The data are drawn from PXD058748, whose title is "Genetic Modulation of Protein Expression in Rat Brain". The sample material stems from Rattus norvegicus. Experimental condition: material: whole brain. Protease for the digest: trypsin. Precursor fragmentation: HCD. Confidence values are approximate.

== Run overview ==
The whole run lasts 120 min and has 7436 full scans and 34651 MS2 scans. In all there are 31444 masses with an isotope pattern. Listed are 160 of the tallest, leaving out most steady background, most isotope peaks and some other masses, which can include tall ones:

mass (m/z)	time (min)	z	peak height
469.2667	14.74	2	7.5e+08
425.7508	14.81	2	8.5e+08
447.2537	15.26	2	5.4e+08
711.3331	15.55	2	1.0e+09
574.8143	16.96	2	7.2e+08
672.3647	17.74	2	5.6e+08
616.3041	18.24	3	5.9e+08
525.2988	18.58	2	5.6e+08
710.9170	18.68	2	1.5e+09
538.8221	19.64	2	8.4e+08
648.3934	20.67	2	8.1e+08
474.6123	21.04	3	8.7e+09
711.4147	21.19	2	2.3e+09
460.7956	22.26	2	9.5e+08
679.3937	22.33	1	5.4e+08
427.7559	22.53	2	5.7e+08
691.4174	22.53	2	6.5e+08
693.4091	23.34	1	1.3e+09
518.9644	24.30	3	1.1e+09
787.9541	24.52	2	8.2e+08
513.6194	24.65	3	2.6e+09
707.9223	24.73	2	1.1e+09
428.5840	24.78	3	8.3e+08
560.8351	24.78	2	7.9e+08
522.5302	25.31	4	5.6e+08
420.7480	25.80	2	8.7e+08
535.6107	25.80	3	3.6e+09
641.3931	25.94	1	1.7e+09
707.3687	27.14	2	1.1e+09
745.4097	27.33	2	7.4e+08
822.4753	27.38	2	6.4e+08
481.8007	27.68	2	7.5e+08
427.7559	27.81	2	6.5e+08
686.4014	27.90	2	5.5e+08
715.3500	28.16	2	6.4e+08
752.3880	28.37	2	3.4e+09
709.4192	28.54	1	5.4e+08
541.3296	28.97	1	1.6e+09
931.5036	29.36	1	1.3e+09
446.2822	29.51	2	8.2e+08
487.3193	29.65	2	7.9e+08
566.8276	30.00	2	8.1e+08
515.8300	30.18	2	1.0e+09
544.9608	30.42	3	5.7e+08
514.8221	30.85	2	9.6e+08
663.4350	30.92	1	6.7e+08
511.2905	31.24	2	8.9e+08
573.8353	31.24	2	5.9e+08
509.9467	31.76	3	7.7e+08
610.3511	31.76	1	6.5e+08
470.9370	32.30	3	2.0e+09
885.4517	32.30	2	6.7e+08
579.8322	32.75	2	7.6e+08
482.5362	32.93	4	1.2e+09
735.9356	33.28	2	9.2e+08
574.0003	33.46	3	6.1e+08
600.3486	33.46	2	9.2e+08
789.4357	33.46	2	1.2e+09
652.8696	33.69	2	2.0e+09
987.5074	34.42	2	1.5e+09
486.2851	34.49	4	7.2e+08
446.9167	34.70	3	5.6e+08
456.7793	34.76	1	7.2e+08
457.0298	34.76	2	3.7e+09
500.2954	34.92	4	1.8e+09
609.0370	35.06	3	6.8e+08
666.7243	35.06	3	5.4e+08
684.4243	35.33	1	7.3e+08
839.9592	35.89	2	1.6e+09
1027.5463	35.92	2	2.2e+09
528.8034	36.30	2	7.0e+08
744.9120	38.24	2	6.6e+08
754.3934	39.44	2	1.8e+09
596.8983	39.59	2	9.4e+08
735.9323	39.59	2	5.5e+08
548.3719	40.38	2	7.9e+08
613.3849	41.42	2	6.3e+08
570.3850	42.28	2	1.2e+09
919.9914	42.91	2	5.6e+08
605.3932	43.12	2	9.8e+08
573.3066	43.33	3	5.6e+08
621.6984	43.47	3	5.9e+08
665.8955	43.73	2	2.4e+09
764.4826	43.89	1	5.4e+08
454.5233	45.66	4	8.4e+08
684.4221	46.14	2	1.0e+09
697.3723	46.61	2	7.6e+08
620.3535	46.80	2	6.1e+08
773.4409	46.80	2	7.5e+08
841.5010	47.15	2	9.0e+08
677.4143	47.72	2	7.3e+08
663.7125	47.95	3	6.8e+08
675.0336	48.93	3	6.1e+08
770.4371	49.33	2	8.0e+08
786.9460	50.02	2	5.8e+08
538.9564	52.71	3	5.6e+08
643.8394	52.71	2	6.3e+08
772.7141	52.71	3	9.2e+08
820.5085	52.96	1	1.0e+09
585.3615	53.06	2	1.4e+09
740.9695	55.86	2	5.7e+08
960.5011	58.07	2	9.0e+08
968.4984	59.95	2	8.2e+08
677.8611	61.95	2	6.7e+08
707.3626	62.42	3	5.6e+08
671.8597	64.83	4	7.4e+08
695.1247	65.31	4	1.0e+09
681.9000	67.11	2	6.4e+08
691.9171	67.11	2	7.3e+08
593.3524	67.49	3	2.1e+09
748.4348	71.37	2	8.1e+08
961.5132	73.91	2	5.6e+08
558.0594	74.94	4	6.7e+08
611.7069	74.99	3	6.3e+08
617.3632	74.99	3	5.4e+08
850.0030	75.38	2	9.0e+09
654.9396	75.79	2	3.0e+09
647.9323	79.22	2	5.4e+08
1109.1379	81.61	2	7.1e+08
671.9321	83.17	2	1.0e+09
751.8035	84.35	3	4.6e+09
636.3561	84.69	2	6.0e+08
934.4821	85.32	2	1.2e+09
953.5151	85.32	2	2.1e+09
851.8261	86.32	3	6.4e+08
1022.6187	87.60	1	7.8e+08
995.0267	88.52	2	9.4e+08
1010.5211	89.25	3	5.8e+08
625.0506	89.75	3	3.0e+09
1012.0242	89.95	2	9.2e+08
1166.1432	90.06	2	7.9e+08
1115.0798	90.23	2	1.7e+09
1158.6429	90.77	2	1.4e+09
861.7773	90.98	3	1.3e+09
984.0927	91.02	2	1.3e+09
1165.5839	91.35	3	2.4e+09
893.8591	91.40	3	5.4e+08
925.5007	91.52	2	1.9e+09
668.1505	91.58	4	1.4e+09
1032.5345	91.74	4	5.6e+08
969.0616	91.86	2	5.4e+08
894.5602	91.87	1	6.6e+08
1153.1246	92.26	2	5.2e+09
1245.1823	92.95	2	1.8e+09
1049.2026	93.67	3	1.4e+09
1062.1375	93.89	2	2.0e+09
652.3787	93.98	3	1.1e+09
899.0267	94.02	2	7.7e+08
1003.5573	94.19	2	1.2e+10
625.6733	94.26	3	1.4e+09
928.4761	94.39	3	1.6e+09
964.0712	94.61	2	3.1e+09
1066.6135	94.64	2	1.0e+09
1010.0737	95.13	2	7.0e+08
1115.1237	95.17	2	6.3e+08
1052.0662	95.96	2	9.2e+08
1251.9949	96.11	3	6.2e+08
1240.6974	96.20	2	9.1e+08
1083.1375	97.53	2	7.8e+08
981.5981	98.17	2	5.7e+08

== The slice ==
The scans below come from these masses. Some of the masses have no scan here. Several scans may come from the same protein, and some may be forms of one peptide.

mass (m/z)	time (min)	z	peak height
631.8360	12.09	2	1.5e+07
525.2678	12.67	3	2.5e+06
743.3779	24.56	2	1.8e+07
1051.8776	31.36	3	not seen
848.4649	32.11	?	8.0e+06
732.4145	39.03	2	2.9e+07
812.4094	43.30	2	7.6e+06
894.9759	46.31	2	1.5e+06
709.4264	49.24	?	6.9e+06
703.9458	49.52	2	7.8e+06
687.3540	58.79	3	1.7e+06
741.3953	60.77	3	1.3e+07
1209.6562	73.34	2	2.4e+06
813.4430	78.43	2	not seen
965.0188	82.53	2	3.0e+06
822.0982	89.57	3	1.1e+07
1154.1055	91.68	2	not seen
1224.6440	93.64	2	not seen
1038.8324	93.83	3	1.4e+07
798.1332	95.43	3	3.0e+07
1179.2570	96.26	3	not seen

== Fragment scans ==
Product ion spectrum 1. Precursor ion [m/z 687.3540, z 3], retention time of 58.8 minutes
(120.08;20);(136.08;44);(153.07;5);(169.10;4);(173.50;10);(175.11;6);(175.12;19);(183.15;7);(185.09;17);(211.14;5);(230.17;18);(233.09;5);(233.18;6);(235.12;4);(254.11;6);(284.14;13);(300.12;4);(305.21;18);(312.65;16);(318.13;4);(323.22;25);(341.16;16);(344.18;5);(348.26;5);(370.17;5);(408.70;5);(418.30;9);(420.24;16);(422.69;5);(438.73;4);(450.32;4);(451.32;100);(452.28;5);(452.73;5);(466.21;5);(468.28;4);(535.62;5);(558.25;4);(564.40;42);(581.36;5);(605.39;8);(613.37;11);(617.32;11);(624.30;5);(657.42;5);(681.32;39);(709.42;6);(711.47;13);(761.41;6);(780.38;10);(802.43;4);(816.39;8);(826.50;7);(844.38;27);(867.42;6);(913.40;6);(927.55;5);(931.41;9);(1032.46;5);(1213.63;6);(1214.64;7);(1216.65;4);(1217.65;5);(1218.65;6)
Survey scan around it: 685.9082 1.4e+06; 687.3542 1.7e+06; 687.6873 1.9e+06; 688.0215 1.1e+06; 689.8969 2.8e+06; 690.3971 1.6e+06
Peak identities:
451.32: y1 +K[+304.2071]
564.40: y2 +I
711.47: y3 +F
826.50: y4 +D
927.55: y5 +T
420.24: b1 +[+304.2071]-D
624.30: b3 +M[+15.9949]G
681.32: b4 +G
844.38: b5 +Y
931.41: b6 +S
1032.46: b7 +T
617.32: b4-CH4SO
780.38: b5-CH4SO
867.42: b6-CH4SO
913.40: b6-H2O
816.39: a5
300.12: int. TTD-H2O
318.13: int. TTD
120.08: immonium F
136.08: immonium Y
305.21: cleaved tag
Rank 1: [+304.2071]-DM[+15.9949]GGYSTTTDFIK[+304.2071] - 99%
Source protein: Isocitrate dehydrogenase [NAD] subunit beta, mitochondrial (Idh3B, Q68FX0)

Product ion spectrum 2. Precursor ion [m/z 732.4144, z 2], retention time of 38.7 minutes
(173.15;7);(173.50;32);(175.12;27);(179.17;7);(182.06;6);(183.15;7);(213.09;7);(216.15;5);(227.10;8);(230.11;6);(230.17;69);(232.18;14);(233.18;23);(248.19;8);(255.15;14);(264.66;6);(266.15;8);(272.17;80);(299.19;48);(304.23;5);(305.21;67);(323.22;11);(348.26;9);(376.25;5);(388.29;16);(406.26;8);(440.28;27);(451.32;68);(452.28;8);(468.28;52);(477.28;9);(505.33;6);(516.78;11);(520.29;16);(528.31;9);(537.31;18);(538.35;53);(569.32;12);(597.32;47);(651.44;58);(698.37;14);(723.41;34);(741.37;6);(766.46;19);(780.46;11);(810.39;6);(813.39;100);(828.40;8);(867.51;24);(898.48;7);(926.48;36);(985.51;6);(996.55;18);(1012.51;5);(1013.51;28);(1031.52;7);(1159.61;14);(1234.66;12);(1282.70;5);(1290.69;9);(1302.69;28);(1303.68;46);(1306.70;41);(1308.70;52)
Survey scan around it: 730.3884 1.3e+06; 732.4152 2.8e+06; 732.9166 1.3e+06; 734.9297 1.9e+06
Peak identities:
451.32: y1 +K[+304.2071]
538.35: y2 +S
651.44: y3 +L
766.46: y4 +D
867.51: y5 +T
996.55: y6 +E
468.28: b1 +[+304.2071]-Y
597.32: b2 +E
698.37: b3 +T
813.39: b4 +D
926.48: b5 +L
1013.51: b6 +S
440.28: a1
569.32: a2
898.48: a5
985.51: a6
723.41: precursor-H2O^2
305.21: cleaved tag
Rank 1: [+304.2071]-YETDLSK[+304.2071] - 99%
Source protein: SH3 and multiple ankyrin repeat domains protein 2 (Shank2, Q9QX74)

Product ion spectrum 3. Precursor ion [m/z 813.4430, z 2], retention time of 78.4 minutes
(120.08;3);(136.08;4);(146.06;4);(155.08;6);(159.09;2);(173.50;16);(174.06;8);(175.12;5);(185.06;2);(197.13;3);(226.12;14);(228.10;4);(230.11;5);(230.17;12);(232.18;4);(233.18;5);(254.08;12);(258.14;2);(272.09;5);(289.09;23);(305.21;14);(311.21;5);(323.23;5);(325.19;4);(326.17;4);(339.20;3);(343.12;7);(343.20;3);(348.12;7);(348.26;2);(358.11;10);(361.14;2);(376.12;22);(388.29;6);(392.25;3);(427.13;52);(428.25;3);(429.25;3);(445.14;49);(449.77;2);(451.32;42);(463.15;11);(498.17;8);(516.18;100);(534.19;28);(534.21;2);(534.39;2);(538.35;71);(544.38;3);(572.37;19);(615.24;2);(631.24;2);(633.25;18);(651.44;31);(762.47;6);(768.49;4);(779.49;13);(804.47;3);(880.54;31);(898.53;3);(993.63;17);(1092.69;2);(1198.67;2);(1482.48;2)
Peak identities:
451.32: y1 +K[+304.2071]
538.35: y2 +S
651.44: y3 +I
779.49: y4 +Q
880.54: y5 +T
993.63: y6 +I
1092.69: y7 +V
174.06: b1 +[+42.0106]-M
289.09: b2 +D
376.12: b3 +S
463.15: b4 +S
534.19: b5 +A
633.25: b6 +V
762.47: y4-NH3
358.11: b3-H2O
445.14: b4-H2O
516.18: b5-H2O
615.24: b6-H2O
146.06: a1
348.12: a3
230.11: int. TQ
258.14: int. SAV
325.19: int. ITQ-H2O
343.20: int. ITQ
361.14: int. DSSA
305.21: cleaved tag
Rank 1: [+42.0106]-MDSSAVITQISK[+304.2071] - 99%
Source protein: protein-serine/threonine phosphatase (Ctdsp1, F7F6Y7)

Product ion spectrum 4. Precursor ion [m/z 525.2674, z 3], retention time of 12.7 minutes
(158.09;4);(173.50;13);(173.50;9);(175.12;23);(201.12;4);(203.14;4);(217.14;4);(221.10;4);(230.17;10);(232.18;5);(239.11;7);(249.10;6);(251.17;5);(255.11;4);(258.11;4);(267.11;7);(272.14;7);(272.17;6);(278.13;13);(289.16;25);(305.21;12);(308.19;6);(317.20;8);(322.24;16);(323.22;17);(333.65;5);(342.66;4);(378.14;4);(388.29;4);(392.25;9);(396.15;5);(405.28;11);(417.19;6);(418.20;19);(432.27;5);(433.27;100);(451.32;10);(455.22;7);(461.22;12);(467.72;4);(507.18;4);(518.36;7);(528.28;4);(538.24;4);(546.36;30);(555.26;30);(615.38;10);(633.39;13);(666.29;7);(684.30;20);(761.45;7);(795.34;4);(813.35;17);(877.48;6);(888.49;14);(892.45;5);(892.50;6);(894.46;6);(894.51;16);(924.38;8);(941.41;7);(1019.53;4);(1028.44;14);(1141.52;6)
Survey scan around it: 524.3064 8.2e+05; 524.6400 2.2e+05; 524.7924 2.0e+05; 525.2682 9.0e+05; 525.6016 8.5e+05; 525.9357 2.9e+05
Peak identities:
175.12: y1 +R
289.16: y2 +N
418.20: y3 +E
555.26: y4 +H
278.13: y4^2
684.30: y5 +E
342.66: y5^2
813.35: y6 +E
941.41: y7 +Q
1028.44: y8 +S
1141.52: y9 +I
433.27: b1 +[+304.2071]-Q
546.36: b2 +I
633.39: b3 +S
761.45: b4 +Q
1019.53: b6 +EE
158.09: y1-NH3
272.14: y2-NH3
538.24: y4-NH3
666.29: y5-H2O
333.65: y5-H2O^2
795.34: y6-H2O
924.38: y7-NH3
615.38: b3-H2O
405.28: a1
518.36: a2
201.12: int. IS
239.11: int. EH-CO
249.10: int. EH-H2O
258.11: int. QE
267.11: int. EH
378.14: int. EEH-H2O
396.15: int. EEH
305.21: cleaved tag
Rank 1: [+304.2071]-QISQEEHENR - 99%
Source protein: Tubulin tyrosine ligase like 7 (Ttll7, M0RBT9)

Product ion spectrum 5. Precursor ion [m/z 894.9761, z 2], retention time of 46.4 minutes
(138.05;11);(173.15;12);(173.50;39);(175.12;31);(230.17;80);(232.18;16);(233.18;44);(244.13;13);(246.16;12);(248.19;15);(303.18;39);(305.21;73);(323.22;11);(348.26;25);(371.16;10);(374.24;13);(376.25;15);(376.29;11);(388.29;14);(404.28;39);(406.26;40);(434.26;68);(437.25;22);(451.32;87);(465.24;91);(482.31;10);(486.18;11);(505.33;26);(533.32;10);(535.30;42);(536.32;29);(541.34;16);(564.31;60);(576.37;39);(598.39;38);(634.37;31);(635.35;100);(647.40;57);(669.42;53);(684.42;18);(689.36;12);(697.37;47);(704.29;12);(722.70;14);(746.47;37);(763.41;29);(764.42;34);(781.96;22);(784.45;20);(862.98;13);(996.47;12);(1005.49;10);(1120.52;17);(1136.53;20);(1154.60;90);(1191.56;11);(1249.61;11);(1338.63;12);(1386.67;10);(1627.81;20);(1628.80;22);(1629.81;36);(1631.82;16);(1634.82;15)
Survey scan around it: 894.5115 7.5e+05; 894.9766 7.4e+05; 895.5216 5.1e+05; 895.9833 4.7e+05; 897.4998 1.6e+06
Peak identities:
451.32: y1 +K[+304.2071]
598.39: y2 +F
669.42: y3 +A
784.45: y4 +D
1154.60: y8
465.24: b1 +[+304.2071]-C[+57.0215]
564.31: b2 +V
635.35: b3 +A
1005.49: b7
1120.52: b8 +D
1191.56: b9 +A
1338.63: b10 +F
437.25: a1
536.32: a2
371.16: int. PGSE
486.18: int. PGSED
305.21: cleaved tag
Rank 1: [+304.2071]-C[+57.0215]VAPGSEDAFK[+304.2071] - 99%
Source protein: DnaJ homolog subfamily C member 27 (Dnajc27, Q6IML7)

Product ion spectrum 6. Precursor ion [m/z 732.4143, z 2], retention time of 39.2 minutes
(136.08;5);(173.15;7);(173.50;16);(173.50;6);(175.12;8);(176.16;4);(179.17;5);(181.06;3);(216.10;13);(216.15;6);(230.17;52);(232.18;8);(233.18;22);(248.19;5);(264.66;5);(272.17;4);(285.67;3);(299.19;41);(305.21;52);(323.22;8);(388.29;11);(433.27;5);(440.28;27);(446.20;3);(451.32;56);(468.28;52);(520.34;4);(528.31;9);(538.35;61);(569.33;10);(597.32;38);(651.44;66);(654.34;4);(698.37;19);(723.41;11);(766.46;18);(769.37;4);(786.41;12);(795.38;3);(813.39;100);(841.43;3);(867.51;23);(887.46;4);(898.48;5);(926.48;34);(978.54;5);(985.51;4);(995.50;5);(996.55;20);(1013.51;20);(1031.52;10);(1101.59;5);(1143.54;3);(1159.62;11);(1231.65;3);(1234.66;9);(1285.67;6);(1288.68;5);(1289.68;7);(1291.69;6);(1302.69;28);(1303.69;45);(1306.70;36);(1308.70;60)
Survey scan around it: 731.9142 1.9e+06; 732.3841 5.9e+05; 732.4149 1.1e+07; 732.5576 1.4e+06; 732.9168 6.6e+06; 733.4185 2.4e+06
The same precursor as scan 2 and at about the same time. Shared peaks include that scan's b5, b6, y1, y2, y3, y4, y5 and y6.
Peak identities:
451.32: y1 +K[+304.2071]
538.35: y2 +S
651.44: y3 +L
766.46: y4 +D
867.51: y5 +T
996.55: y6 +E
468.28: b1 +[+304.2071]-Y
597.32: b2 +E
698.37: b3 +T
813.39: b4 +D
926.48: b5 +L
1013.51: b6 +S
520.34: y2-H2O
978.54: y6-H2O
795.38: b4-H2O
995.50: b6-H2O
440.28: a1
569.33: a2
898.48: a5
985.51: a6
723.41: precursor-H2O^2
136.08: immonium Y
305.21: cleaved tag
Rank 1: [+304.2071]-YETDLSK[+304.2071] - 99%
Source protein: SH3 and multiple ankyrin repeat domains protein 2 (Shank2, Q9QX74)

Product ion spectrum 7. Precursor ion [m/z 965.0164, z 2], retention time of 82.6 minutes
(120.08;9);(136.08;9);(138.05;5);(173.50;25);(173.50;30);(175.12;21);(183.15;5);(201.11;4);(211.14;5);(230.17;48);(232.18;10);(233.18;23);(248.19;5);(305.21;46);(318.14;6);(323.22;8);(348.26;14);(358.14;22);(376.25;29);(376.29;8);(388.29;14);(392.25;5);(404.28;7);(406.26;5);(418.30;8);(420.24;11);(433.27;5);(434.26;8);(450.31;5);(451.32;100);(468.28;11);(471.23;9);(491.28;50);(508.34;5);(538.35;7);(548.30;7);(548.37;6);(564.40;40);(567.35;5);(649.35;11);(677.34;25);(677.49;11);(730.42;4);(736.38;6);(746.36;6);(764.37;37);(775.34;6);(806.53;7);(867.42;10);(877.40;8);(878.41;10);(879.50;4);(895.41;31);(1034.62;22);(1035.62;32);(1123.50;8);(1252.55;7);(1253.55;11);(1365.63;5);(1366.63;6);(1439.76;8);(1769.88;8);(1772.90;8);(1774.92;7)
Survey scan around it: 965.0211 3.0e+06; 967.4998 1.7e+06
Peak identities:
451.32: y1 +K[+304.2071]
564.40: y2 +L
677.49: y3 +I
806.53: y4 +E
1034.62: y6 +PM
376.25: b1 +[+304.2071]-A
491.28: b2 +D
548.30: b3 +G
677.34: b4 +E
764.37: b5 +S
895.41: b6 +M
1123.50: b8 +PM
1252.55: b9 +E
1365.63: b10 +I
746.36: b5-H2O
877.40: b6-H2O
348.26: a1
649.35: a4
736.38: a5
867.42: a6
358.14: int. PME
471.23: int. PMEI
305.21: cleaved tag
1253.55: b9 13C
1366.63: b10 13C
Rank 1: [+304.2071]-ADGESMPMEILK[+304.2071] - 99%
Source protein: Zinc finger ZZ-type and EF-hand domain containing 1 (Zzef1, D3ZG78)

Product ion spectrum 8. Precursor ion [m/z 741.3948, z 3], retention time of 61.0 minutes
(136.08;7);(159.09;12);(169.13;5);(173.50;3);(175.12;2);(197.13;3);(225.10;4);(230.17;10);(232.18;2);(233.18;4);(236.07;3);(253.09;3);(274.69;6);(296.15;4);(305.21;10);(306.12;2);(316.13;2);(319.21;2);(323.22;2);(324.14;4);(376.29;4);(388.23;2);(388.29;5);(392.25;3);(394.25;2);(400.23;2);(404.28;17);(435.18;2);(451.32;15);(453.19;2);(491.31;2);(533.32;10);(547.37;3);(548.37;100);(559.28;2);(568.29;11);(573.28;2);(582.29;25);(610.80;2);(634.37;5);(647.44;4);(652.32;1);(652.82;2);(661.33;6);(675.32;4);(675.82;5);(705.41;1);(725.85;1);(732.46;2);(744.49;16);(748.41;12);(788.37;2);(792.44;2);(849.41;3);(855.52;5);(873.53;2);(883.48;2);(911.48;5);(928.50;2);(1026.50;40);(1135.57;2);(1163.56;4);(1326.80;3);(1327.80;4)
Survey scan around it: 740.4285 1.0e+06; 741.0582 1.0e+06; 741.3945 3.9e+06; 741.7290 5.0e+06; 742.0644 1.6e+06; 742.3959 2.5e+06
Peak identities:
451.32: y1 +K[+304.2071]
548.37: y2 +P
274.69: y2^2
647.44: y3 +V
744.49: y4 +P
873.53: y5 +E
404.28: b1 +[+304.2071]-V
533.32: b2 +E
634.37: b3 +T
748.41: b4 +N
911.48: b5 +Y
1026.50: b6 +D
1163.56: b7 +H
582.29: b7^2
675.32: b8^2 +W
788.37: b10^2 +EP
855.52: y5-H2O
573.28: b7-H2O^2
376.29: a1
883.48: a5
1135.57: a7
169.13: int. PV-CO
197.13: int. PV
225.10: int. DH-CO
253.09: int. DH
296.15: int. HW-CO
316.13: int. WE
324.14: int. HW
435.18: int. HWE-H2O
453.19: int. HWE
136.08: immonium Y
159.09: immonium W
305.21: cleaved tag
675.82: b8^2 13C
Rank 1: [+304.2071]-VETNYDHWEPVPK[+304.2071] - 99%
Source protein: N-acylethanolamine-hydrolyzing acid amidase (Naaa, Q5KTC7)

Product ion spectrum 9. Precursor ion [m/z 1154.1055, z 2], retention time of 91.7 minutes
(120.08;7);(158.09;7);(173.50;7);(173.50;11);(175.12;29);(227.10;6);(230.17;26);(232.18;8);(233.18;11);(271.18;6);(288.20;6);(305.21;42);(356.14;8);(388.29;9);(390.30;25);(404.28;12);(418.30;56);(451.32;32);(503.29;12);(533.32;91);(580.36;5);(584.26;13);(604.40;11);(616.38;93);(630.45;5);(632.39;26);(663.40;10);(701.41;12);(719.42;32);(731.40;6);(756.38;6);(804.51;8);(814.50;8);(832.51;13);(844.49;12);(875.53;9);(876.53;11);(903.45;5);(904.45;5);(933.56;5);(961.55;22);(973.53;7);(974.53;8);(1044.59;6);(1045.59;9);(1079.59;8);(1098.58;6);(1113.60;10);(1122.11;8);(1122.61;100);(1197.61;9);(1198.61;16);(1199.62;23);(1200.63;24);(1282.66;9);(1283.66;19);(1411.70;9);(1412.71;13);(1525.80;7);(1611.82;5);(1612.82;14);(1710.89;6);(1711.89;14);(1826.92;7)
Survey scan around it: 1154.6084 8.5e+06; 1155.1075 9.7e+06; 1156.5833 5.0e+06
Peak identities:
175.12: y1 +R
288.20: y2 +L
503.29: y4 +SQ
616.38: y5 +I
731.40: y6 +D
844.49: y7 +L
973.53: y8 +E
1199.62: y10 +PE
418.30: b1 +[+304.2071]-L
533.32: b2 +D
632.39: b3 +V
719.42: b4 +S
832.51: b5 +I
961.55: b6 +E
158.09: y1-NH3
271.18: y2-NH3
1282.66: y11-CH4SO
1411.70: y12-CH4SO
1611.82: y14-CH4SO
1710.89: y15-CH4SO
701.41: b4-H2O
814.50: b5-H2O
1044.59: b7-CH4SO
390.30: a1
604.40: a3
804.51: a5
933.56: a6
1122.11: precursor-CH4SO^2
227.10: int. PE
356.14: int. PEE
584.26: int. PEELD
305.21: cleaved tag
974.53: y8 13C
1200.63: y10 13C
1412.71: y12-CH4SO 13C
Rank 1: [+304.2071]-LDVSIEM[+15.9949]PEELDISQLR - 99%
Source protein: Ubiquitin carboxyl-terminal hydrolase (Usp5, A6ILL7)

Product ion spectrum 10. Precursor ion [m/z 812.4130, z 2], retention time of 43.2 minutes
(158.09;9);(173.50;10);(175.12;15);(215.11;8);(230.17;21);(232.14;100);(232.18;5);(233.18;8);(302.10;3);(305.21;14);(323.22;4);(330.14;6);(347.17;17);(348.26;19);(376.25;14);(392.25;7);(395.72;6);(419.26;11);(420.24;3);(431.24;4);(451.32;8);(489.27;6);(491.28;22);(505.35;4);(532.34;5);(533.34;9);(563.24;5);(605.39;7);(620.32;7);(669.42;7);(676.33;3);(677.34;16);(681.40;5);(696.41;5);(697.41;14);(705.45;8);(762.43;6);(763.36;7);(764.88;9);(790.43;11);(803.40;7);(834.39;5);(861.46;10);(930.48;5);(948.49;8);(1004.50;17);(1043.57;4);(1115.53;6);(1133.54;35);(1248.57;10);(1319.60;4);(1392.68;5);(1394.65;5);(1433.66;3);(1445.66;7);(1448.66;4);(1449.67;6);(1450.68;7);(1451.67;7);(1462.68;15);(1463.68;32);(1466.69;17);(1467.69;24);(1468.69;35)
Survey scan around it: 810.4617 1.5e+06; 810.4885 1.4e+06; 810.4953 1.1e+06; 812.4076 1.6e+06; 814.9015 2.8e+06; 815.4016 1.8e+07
Peak identities:
175.12: y1 +R
232.14: y2 +G
347.17: y3 +D
563.24: y5 +SE
676.33: y6 +L
763.36: y7 +S
834.39: y8 +A
1004.50: y10 +GL
1133.54: y11 +E
1248.57: y12 +D
376.25: b1 +[+304.2071]-A
491.28: b2 +D
620.32: b3 +E
677.34: b4 +G
790.43: b5 +L
861.46: b6 +A
948.49: b7 +S
1392.68: b11
158.09: y1-NH3
215.11: y2-NH3
330.14: y3-NH3
1115.53: y11-H2O
930.48: b7-H2O
1043.57: b8-H2O
348.26: a1
762.43: a5
803.40: precursor-H2O^2
302.10: int. DEG
305.21: cleaved tag
Rank 1: [+304.2071]-ADEGLASLSEDGR - 99%
Source protein: Gamma-secretase subunit APH-1 (Aph1a, A0ABK0KYA7)

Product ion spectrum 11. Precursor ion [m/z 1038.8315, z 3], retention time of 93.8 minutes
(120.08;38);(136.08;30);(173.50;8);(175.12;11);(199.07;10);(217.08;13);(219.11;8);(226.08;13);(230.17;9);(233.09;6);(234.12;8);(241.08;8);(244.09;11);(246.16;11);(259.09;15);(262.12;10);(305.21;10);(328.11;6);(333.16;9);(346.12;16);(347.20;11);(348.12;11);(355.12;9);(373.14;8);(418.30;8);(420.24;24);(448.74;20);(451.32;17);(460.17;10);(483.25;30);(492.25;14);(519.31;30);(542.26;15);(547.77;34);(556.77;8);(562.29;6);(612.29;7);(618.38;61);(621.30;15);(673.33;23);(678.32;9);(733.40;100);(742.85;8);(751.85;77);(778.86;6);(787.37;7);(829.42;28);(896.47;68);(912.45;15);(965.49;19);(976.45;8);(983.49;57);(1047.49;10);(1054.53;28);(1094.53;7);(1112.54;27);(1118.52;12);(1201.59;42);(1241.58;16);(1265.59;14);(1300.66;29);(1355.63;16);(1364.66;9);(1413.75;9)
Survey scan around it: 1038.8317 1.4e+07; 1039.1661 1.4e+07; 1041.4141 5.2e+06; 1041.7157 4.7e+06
Peak identities:
175.12: y1 +R
246.16: y2 +A
347.20: y3 +T
420.24: b1 +[+304.2071]-D
519.31: b2 +V
618.38: b3 +V
733.40: b4 +D
896.47: b5 +Y
983.49: b6 +S
1112.54: b7 +E
1241.58: b8 +E
1355.63: b9 +N
673.33: y6-CH4SO
829.42: y8-CH4SO
976.45: y9-CH4SO
1047.49: y10-CH4SO
1118.52: y11-CH4SO
1265.59: y12-CH4SO
1364.66: y13-CH4SO
965.49: b6-H2O
1094.53: b7-H2O
199.07: int. SE-H2O
217.08: int. SE
219.11: int. FA
226.08: int. EN-H2O
234.12: int. NF-CO
241.08: int. EE-H2O
244.09: int. EN
259.09: int. EE
262.12: int. NF
328.11: int. SEE-H2O
333.16: int. NFA
346.12: int. SEE
355.12: int. EEN-H2O
373.14: int. EEN
460.17: int. SEEN
120.08: immonium F
136.08: immonium Y
305.21: cleaved tag
Rank 1: [+304.2071]-DVVDYSEENFAIVFAAM[+15.9949]GVNM[+15.9949]ETAR - 99%
Source protein: V-type proton ATPase subunit B, brain isoform (Atp6v1b2, P62815)

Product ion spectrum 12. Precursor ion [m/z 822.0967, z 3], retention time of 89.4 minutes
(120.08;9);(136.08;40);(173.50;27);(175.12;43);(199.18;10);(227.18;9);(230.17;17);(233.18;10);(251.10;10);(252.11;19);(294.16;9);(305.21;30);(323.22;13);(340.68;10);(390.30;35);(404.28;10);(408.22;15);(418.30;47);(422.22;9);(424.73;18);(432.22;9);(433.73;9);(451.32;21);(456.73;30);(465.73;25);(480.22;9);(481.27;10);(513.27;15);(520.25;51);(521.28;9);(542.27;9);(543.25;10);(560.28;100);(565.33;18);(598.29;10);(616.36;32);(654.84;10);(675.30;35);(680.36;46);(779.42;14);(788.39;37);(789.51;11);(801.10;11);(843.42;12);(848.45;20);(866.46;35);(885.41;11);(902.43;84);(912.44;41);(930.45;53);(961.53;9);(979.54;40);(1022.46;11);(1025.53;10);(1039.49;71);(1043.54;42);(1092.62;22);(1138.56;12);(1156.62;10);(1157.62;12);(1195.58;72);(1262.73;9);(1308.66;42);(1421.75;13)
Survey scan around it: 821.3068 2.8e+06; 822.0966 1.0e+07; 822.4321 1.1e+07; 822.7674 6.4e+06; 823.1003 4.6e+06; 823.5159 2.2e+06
Peak identities:
175.12: y1 +R
432.22: y3 +QE
560.28: y4 +Q
675.30: y5 +D
788.39: y6 +I
902.43: y7 +N
1039.49: y8 +H
520.25: y8^2
1138.56: y9 +V
1195.58: y10 +G
598.29: y10^2
1308.66: y11 +L
654.84: y11^2
1421.75: y12 +L
418.30: b1 +[+304.2071]-I
565.33: b2 +M[+15.9949]
680.36: b3 +D
843.42: b4 +Y
930.45: b5 +S
1043.54: b6 +L
1156.62: b7 +L
542.27: y4-H2O
543.25: y4-NH3
885.41: y7-NH3
1022.46: y8-NH3
616.36: b3-CH4SO
779.42: b4-CH4SO
866.46: b5-CH4SO
912.44: b5-H2O
979.54: b6-CH4SO
1025.53: b6-H2O
1092.62: b7-CH4SO
1262.73: b9-CH4SO
390.30: a1
199.18: int. LL-CO
227.18: int. LL
251.10: int. YS
252.11: int. HN
294.16: int. GVH
480.22: int. HNID
136.08: immonium Y
305.21: cleaved tag
1157.62: b7 13C
Rank 1: [+304.2071]-IM[+15.9949]DYSLLLGVHNIDQQER - 99%
Source protein: Phosphatidylinositol 4-phosphate 5-kinase type-1 gamma (Pip5k1c, Q5I6B8)

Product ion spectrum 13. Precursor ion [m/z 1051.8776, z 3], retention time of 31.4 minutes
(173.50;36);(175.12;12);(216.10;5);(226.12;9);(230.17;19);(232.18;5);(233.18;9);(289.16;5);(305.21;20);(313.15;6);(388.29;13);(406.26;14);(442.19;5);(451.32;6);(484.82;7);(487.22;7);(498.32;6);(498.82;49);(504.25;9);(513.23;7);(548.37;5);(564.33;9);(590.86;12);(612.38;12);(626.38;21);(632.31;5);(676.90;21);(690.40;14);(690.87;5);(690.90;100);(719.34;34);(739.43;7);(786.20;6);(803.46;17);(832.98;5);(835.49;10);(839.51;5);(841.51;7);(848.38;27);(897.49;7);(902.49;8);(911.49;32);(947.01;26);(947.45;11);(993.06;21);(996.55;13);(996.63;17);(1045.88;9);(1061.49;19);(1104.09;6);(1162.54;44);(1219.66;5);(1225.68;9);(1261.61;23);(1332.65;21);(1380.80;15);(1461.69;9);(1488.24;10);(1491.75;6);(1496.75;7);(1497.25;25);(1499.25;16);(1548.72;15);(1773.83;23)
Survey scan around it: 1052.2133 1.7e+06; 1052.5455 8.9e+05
Peak identities:
175.12: y1 +R
289.16: y2 +N
504.25: y4 +NT
632.31: y5 +Q
719.34: y6 +S
848.38: y7 +E
947.45: y8 +V
1061.49: y9 +N
1162.54: y10 +T
1261.61: y11 +V
1332.65: y12 +A
1461.69: y13 +E
1548.72: y14 +S
1773.83: y16 +PQ
406.26: b1 +[+304.2071]-T
564.33: b3 +GT
996.63: b4 +K[+304.2071]
498.82: b4^2
590.86: b6^2 +PS
626.38: b7^2 +A
1380.80: b8 +E
690.90: b8^2
739.43: b9^2 +P
803.46: b10^2 +Q
911.49: b12^2 +SE
947.01: b13^2 +A
996.55: b14^2 +V
1104.09: b16^2 +TN
487.22: y4-NH3
902.49: b12-H2O^2
1045.88: precursor-H2O^3
216.10: int. QS
226.12: int. PQ
313.15: int. PQS
442.19: int. EPQS
513.23: int. PQSEA
305.21: cleaved tag
Rank 1: [+304.2071]-TGTK[+304.2071]PSAEPQSEAVTNVESQNTNR - 99%
Source protein: Leucine-rich repeat and fibronectin type-III domain-containing protein 5 (Lrfn5, D4A1J9)

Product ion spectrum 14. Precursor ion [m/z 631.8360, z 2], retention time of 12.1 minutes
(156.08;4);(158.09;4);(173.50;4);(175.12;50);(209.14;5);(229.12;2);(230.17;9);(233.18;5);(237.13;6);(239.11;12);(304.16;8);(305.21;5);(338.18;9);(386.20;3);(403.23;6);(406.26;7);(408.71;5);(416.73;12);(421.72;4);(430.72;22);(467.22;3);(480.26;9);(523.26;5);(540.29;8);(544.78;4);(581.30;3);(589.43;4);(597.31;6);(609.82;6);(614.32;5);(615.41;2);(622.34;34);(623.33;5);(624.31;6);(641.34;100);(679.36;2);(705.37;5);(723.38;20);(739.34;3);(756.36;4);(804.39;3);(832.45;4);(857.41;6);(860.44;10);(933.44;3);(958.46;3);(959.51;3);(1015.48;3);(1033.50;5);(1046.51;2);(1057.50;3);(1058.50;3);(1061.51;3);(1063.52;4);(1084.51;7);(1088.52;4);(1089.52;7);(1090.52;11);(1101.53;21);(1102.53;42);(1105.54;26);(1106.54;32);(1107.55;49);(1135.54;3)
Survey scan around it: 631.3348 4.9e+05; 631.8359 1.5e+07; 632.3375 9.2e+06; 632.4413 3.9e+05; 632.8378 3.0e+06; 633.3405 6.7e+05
Peak identities:
175.12: y1 +R
304.16: y2 +E
403.23: y3 +V
540.29: y4 +H
641.34: y5 +T
756.36: y6 +D
857.41: y7 +T
406.26: b1 +[+304.2071]-T
622.34: b3 +TD
723.38: b4 +T
860.44: b5 +H
430.72: b5^2
959.51: b6 +V
480.26: b6^2
544.78: b7^2 +E
158.09: y1-NH3
386.20: y3-NH3
523.26: y4-NH3
624.31: y5-NH3
739.34: y6-NH3
705.37: b4-H2O
421.72: b5-H2O^2
832.45: a5
623.33: precursor-NH3^2
209.14: int. HV-CO
229.12: int. VE
237.13: int. HV
239.11: int. TH
338.18: int. THV
467.22: int. THVE
305.21: cleaved tag
Rank 1: [+304.2071]-TTDTHVER - 99%
Source protein: Tyrosine-protein phosphatase non-receptor type 23 (Ptpn23, O88902)

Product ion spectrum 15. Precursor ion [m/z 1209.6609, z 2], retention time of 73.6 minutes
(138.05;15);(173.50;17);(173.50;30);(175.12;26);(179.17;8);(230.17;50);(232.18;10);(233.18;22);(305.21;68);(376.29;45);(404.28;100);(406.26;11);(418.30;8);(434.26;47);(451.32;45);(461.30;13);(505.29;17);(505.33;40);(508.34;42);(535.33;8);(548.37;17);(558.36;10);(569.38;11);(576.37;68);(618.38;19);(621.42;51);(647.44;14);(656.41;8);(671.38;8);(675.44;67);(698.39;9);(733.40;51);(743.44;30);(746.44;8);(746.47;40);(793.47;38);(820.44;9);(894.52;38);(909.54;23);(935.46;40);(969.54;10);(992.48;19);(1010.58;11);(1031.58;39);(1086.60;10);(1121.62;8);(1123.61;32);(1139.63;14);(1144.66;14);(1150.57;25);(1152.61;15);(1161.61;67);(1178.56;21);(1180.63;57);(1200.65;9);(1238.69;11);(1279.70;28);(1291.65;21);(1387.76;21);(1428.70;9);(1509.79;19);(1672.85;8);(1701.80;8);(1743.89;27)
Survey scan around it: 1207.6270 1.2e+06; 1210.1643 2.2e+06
Peak identities:
175.12: y1 +R
569.38: y5
656.41: y6 +S
743.44: y7 +S
969.54: y9 +PE
1123.61: y11 +PG
1180.63: y12 +G
1279.70: y13 +V
1509.79: y15 +TE
1672.85: y16 +Y
1743.89: y17 +A
404.28: b1 +[+304.2071]-V
505.33: b2 +T
576.37: b3 +A
675.44: b4 +V
746.47: b5 +A
909.54: b6 +Y
1010.58: b7 +T
1139.63: b8 +E
1238.69: b9 +V
558.36: b3-H2O
1121.62: b8-H2O
376.29: a1
548.37: a3
647.44: a4
1200.65: precursor-H2O^2
305.21: cleaved tag
Rank 1: [+304.2071]-VTAVAYTEVGPGPESSPVVVR - 99%
Source protein: Receptor-type tyrosine-protein phosphatase S (Ptprs, Q64605)

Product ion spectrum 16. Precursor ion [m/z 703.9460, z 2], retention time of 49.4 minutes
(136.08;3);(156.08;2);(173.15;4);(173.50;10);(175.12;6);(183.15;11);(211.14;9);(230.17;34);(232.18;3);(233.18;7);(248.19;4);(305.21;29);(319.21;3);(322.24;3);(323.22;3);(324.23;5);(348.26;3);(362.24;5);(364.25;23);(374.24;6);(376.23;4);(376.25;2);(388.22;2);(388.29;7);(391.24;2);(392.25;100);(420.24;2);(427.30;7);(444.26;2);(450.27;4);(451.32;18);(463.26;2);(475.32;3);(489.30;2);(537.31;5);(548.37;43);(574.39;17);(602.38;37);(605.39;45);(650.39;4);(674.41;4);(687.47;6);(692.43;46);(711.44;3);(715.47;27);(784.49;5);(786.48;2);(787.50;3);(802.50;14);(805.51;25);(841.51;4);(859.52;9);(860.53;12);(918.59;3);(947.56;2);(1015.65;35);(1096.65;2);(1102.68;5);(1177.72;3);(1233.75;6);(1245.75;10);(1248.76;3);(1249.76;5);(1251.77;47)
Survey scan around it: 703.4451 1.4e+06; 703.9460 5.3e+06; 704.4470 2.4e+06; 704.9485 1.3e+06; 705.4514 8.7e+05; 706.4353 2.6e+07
Peak identities:
451.32: y1 +K[+304.2071]
548.37: y2 +P
605.39: y3 +G
692.43: y4 +S
805.51: y5 +L
918.59: y6 +I
1015.65: y7 +P
392.25: b1 +[+304.2071]-S
489.30: b2 +P
602.38: b3 +I
715.47: b4 +L
802.50: b5 +S
859.52: b6 +G
674.41: y4-H2O
787.50: y5-H2O
784.49: b5-H2O
841.51: b6-H2O
364.25: a1
574.39: a3
687.47: a4
183.15: int. PI-CO
211.14: int. PI
324.23: int. PIL
305.21: cleaved tag
Rank 1: [+304.2071]-SPILSGPK[+304.2071] - 99%
Source protein: SH3 and multiple ankyrin repeat domains protein 2 (Shank2, Q9QX74)

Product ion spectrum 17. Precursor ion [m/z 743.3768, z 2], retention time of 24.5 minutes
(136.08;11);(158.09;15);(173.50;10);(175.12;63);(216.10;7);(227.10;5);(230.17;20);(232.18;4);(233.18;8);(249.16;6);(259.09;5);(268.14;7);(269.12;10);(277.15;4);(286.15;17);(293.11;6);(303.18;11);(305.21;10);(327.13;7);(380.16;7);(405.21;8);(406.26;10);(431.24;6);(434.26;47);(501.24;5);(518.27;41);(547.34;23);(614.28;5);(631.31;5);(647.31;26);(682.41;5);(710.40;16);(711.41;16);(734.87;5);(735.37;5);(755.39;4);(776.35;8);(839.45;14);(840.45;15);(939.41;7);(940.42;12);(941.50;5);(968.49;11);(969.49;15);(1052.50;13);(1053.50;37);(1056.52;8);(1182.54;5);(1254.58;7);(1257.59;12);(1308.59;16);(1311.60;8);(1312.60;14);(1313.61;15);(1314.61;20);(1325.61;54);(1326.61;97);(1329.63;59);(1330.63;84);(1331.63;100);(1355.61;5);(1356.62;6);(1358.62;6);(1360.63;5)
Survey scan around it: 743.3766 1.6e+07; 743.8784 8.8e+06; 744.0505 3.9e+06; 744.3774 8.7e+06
Peak identities:
175.12: y1 +R
303.18: y2 +Q
431.24: y3 +Q
518.27: y4 +S
647.31: y5 +E
776.35: y6 +E
939.41: y7 +Y
1052.50: y8 +L
434.26: b1 +[+304.2071]-E
547.34: b2 +L
710.40: b3 +Y
839.45: b4 +E
968.49: b5 +E
158.09: y1-NH3
286.15: y2-NH3
501.24: y4-NH3
406.26: a1
682.41: a3
136.08: immonium Y
305.21: cleaved tag
840.45: b4 13C
Rank 1: [+304.2071]-ELYEESQQR - 99%
Source protein: E3 ubiquitin-protein ligase TTC3 (Ttc3, D3ZSP7)

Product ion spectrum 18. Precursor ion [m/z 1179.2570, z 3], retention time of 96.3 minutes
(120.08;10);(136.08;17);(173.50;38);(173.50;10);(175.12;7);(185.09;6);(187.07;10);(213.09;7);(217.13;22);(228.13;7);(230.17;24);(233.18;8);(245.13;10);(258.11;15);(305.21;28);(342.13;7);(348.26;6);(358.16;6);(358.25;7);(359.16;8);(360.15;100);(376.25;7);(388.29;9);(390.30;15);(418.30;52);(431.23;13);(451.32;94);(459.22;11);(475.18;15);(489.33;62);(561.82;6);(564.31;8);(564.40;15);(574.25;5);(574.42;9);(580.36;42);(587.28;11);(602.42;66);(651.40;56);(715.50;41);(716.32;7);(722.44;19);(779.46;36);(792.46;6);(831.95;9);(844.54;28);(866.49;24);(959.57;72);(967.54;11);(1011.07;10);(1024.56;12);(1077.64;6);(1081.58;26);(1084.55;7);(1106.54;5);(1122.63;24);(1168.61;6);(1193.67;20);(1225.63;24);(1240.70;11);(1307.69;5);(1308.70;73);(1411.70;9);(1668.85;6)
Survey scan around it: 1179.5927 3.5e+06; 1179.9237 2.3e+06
Peak identities:
451.32: y1 +K[+304.2071]
580.36: y2 +E
651.40: y3 +A
722.44: y4 +A
779.46: y5 +G
866.49: y6 +S
967.54: y7 +T
1024.56: y8 +G
1081.58: y9 +G
1168.61: y10 +S
1225.63: y11 +G
1411.70: y13 +GE
418.30: b1 +[+304.2071]-L
489.33: b2 +A
602.42: b3 +I
715.50: b4 +L
844.54: b5 +E
959.57: b6 +D
1122.63: b7 +Y
1193.67: b8 +A
1308.70: b9 +D
390.30: a1
574.42: a3
185.09: int. DP-CO
187.07: int. AD
213.09: int. DP
217.13: int. PF-CO
228.13: int. VQ
245.13: int. PF
258.11: int. QE
358.16: int. LED
359.16: int. QET
360.15: int. DPF
459.22: int. PFDV
475.18: int. DPFD
587.28: int. PFDVQ
716.32: int. PFDVQE
120.08: immonium F
136.08: immonium Y
305.21: cleaved tag
Rank 1: [+304.2071]-LAILEDYADPFDVQETGEGSGGTSGAAEK[+304.2071] - 99%
Source protein: Src homology 2 domain containing F (Shf, F1M4K0)

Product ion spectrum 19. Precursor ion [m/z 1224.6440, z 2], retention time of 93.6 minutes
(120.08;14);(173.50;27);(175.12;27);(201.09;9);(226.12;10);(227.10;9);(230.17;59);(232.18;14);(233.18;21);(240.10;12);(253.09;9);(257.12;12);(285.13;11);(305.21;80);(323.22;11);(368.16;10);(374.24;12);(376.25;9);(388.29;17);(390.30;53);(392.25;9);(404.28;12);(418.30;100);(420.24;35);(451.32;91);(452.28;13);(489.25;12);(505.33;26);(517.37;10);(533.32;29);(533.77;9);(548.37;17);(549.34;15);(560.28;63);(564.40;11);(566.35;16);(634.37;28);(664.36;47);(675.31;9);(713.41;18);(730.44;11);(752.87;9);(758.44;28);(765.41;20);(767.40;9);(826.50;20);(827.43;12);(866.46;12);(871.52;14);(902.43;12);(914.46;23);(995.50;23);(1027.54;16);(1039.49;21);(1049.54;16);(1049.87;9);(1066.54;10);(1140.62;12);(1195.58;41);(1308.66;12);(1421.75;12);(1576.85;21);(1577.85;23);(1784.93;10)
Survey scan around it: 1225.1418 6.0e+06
Compared with scan 12, the neutral mass is about 15.99 Da lighter. Recurring here: scan 12's y1, y4, y5, y7, y8, y10, y11 and y12. Shifted by that mass: scan 12's b2 to 549.34, b3 to 664.36, b4 to 827.43, b5 to 914.46, b6 to 1027.54.
Peak identities:
175.12: y1 +R
560.28: y4 +QQE
675.31: y5 +D
902.43: y7 +NI
1039.49: y8 +H
1195.58: y10 +GV
1308.66: y11 +L
1421.75: y12 +L
1784.93: y15 +YSL
418.30: b1 +[+304.2071]-I
549.34: b2 +M
664.36: b3 +D
827.43: b4 +Y
914.46: b5 +S
1027.54: b6 +L
1140.62: b7 +L
390.30: a1
305.21: cleaved tag
Rank 1: [+304.2071]-IMDYSLLLGVHNIDQQER - 99%
Source protein: Phosphatidylinositol 4-phosphate 5-kinase type-1 gamma (Pip5k1c, Q5I6B8)

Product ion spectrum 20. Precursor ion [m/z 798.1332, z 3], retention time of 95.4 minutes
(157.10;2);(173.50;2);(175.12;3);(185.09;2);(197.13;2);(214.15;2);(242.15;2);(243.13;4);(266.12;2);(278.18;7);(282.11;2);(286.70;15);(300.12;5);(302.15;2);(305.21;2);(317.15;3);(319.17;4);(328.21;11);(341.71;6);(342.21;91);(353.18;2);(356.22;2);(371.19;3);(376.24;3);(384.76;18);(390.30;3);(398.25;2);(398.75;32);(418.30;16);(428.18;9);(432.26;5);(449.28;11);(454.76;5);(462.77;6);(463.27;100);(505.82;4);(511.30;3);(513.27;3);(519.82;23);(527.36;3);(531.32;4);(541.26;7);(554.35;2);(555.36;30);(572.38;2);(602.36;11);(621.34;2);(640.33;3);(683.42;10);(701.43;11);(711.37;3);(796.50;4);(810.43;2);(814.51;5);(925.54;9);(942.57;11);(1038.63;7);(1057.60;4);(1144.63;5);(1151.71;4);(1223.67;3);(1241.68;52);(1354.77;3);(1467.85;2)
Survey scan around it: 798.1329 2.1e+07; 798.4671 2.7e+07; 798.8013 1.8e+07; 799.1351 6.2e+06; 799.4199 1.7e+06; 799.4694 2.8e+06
Peak identities:
175.12: y1 +R
319.17: y3 +SG
432.26: y4 +I
531.32: y5 +V
602.36: y6 +A
701.43: y7 +V
814.51: y8 +L
942.57: y9 +Q
1057.60: y10 +D
1144.63: y11 +S
1241.68: y12 +P
621.34: y12^2
1354.77: y13 +I
1467.85: y14 +L
418.30: b1 +[+304.2071]-I
555.36: b2 +H
278.18: b2^2
683.42: b3 +Q
342.21: b3^2
796.50: b4 +I
398.75: b4^2
925.54: b5 +E
463.27: b5^2
1038.63: b6 +L
519.82: b6^2
1151.71: b7 +I
302.15: y3-NH3
1223.67: y12-H2O
454.76: b5-NH3^2
511.30: b6-NH3^2
390.30: a1
527.36: a2
157.10: int. PS-CO
185.09: int. PS
214.15: int. QI-CO
242.15: int. QI
243.13: int. IE
266.12: int. HQ
282.11: int. PSD-H2O
300.12: int. PSD
353.18: int. QIE-H2O
356.22: int. IEL
371.19: int. QIE
428.18: int. PSDQ
541.26: int. PSDQL
640.33: int. PSDQLV
305.21: cleaved tag
Rank 1: [+304.2071]-IHQIELIPSDQLVAVISGR - 99%
Source protein: Serine/threonine-protein kinase MRCK alpha (Cdc42bpa, O54874)

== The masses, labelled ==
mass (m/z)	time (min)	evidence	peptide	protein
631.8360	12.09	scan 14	[+304.2071]-TTDTHVER	Ptpn23
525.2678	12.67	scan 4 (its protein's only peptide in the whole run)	[+304.2071]-QISQEEHENR	Ttll7 (rests on one peptide)
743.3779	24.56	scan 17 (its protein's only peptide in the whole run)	[+304.2071]-ELYEESQQR	Ttc3 (rests on one peptide)
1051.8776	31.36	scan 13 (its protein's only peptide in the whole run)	[+304.2071]-TGTK[+304.2071]PSAEPQSEAVTNVESQNTNR	Lrfn5 (rests on one peptide)
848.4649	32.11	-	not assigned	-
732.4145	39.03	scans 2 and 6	[+304.2071]-YETDLSK[+304.2071]	Shank2
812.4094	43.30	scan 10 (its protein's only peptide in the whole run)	[+304.2071]-ADEGLASLSEDGR	Aph1a (rests on one peptide)
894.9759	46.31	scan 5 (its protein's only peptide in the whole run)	[+304.2071]-C[+57.0215]VAPGSEDAFK[+304.2071]	Dnajc27 (rests on one peptide)
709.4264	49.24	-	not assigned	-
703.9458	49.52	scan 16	[+304.2071]-SPILSGPK[+304.2071]	Shank2
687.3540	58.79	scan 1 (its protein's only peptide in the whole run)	[+304.2071]-DM[+15.9949]GGYSTTTDFIK[+304.2071]	Idh3B (rests on one peptide)
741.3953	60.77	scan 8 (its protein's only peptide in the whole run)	[+304.2071]-VETNYDHWEPVPK[+304.2071]	Naaa (rests on one peptide)
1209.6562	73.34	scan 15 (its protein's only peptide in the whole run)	[+304.2071]-VTAVAYTEVGPGPESSPVVVR	Ptprs (rests on one peptide)
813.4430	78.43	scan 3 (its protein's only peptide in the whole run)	[+42.0106]-MDSSAVITQISK[+304.2071]	Ctdsp1 (rests on one peptide)
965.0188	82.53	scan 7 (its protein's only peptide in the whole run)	[+304.2071]-ADGESMPMEILK[+304.2071]	Zzef1 (rests on one peptide)
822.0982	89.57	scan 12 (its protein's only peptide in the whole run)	[+304.2071]-IM[+15.9949]DYSLLLGVHNIDQQER	Pip5k1c (rests on one peptide)
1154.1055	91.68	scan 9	[+304.2071]-LDVSIEM[+15.9949]PEELDISQLR	Usp5
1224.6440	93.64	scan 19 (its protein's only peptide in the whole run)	[+304.2071]-IMDYSLLLGVHNIDQQER	Pip5k1c (rests on one peptide)
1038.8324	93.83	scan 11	[+304.2071]-DVVDYSEENFAIVFAAM[+15.9949]GVNM[+15.9949]ETAR	Atp6v1b2
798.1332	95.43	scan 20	[+304.2071]-IHQIELIPSDQLVAVISGR	Cdc42bpa
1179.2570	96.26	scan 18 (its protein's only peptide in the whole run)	[+304.2071]-LAILEDYADPFDVQETGEGSGGTSGAAEK[+304.2071]	Shf (rests on one peptide)

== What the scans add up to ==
- Scans 2, 6 and 16: 2 peptides of SH3 and multiple ankyrin repeat domains protein 2 (Shank2, Q9QX74). These scans cover residues 907-913 and 1238-1245 of its 1474 residues.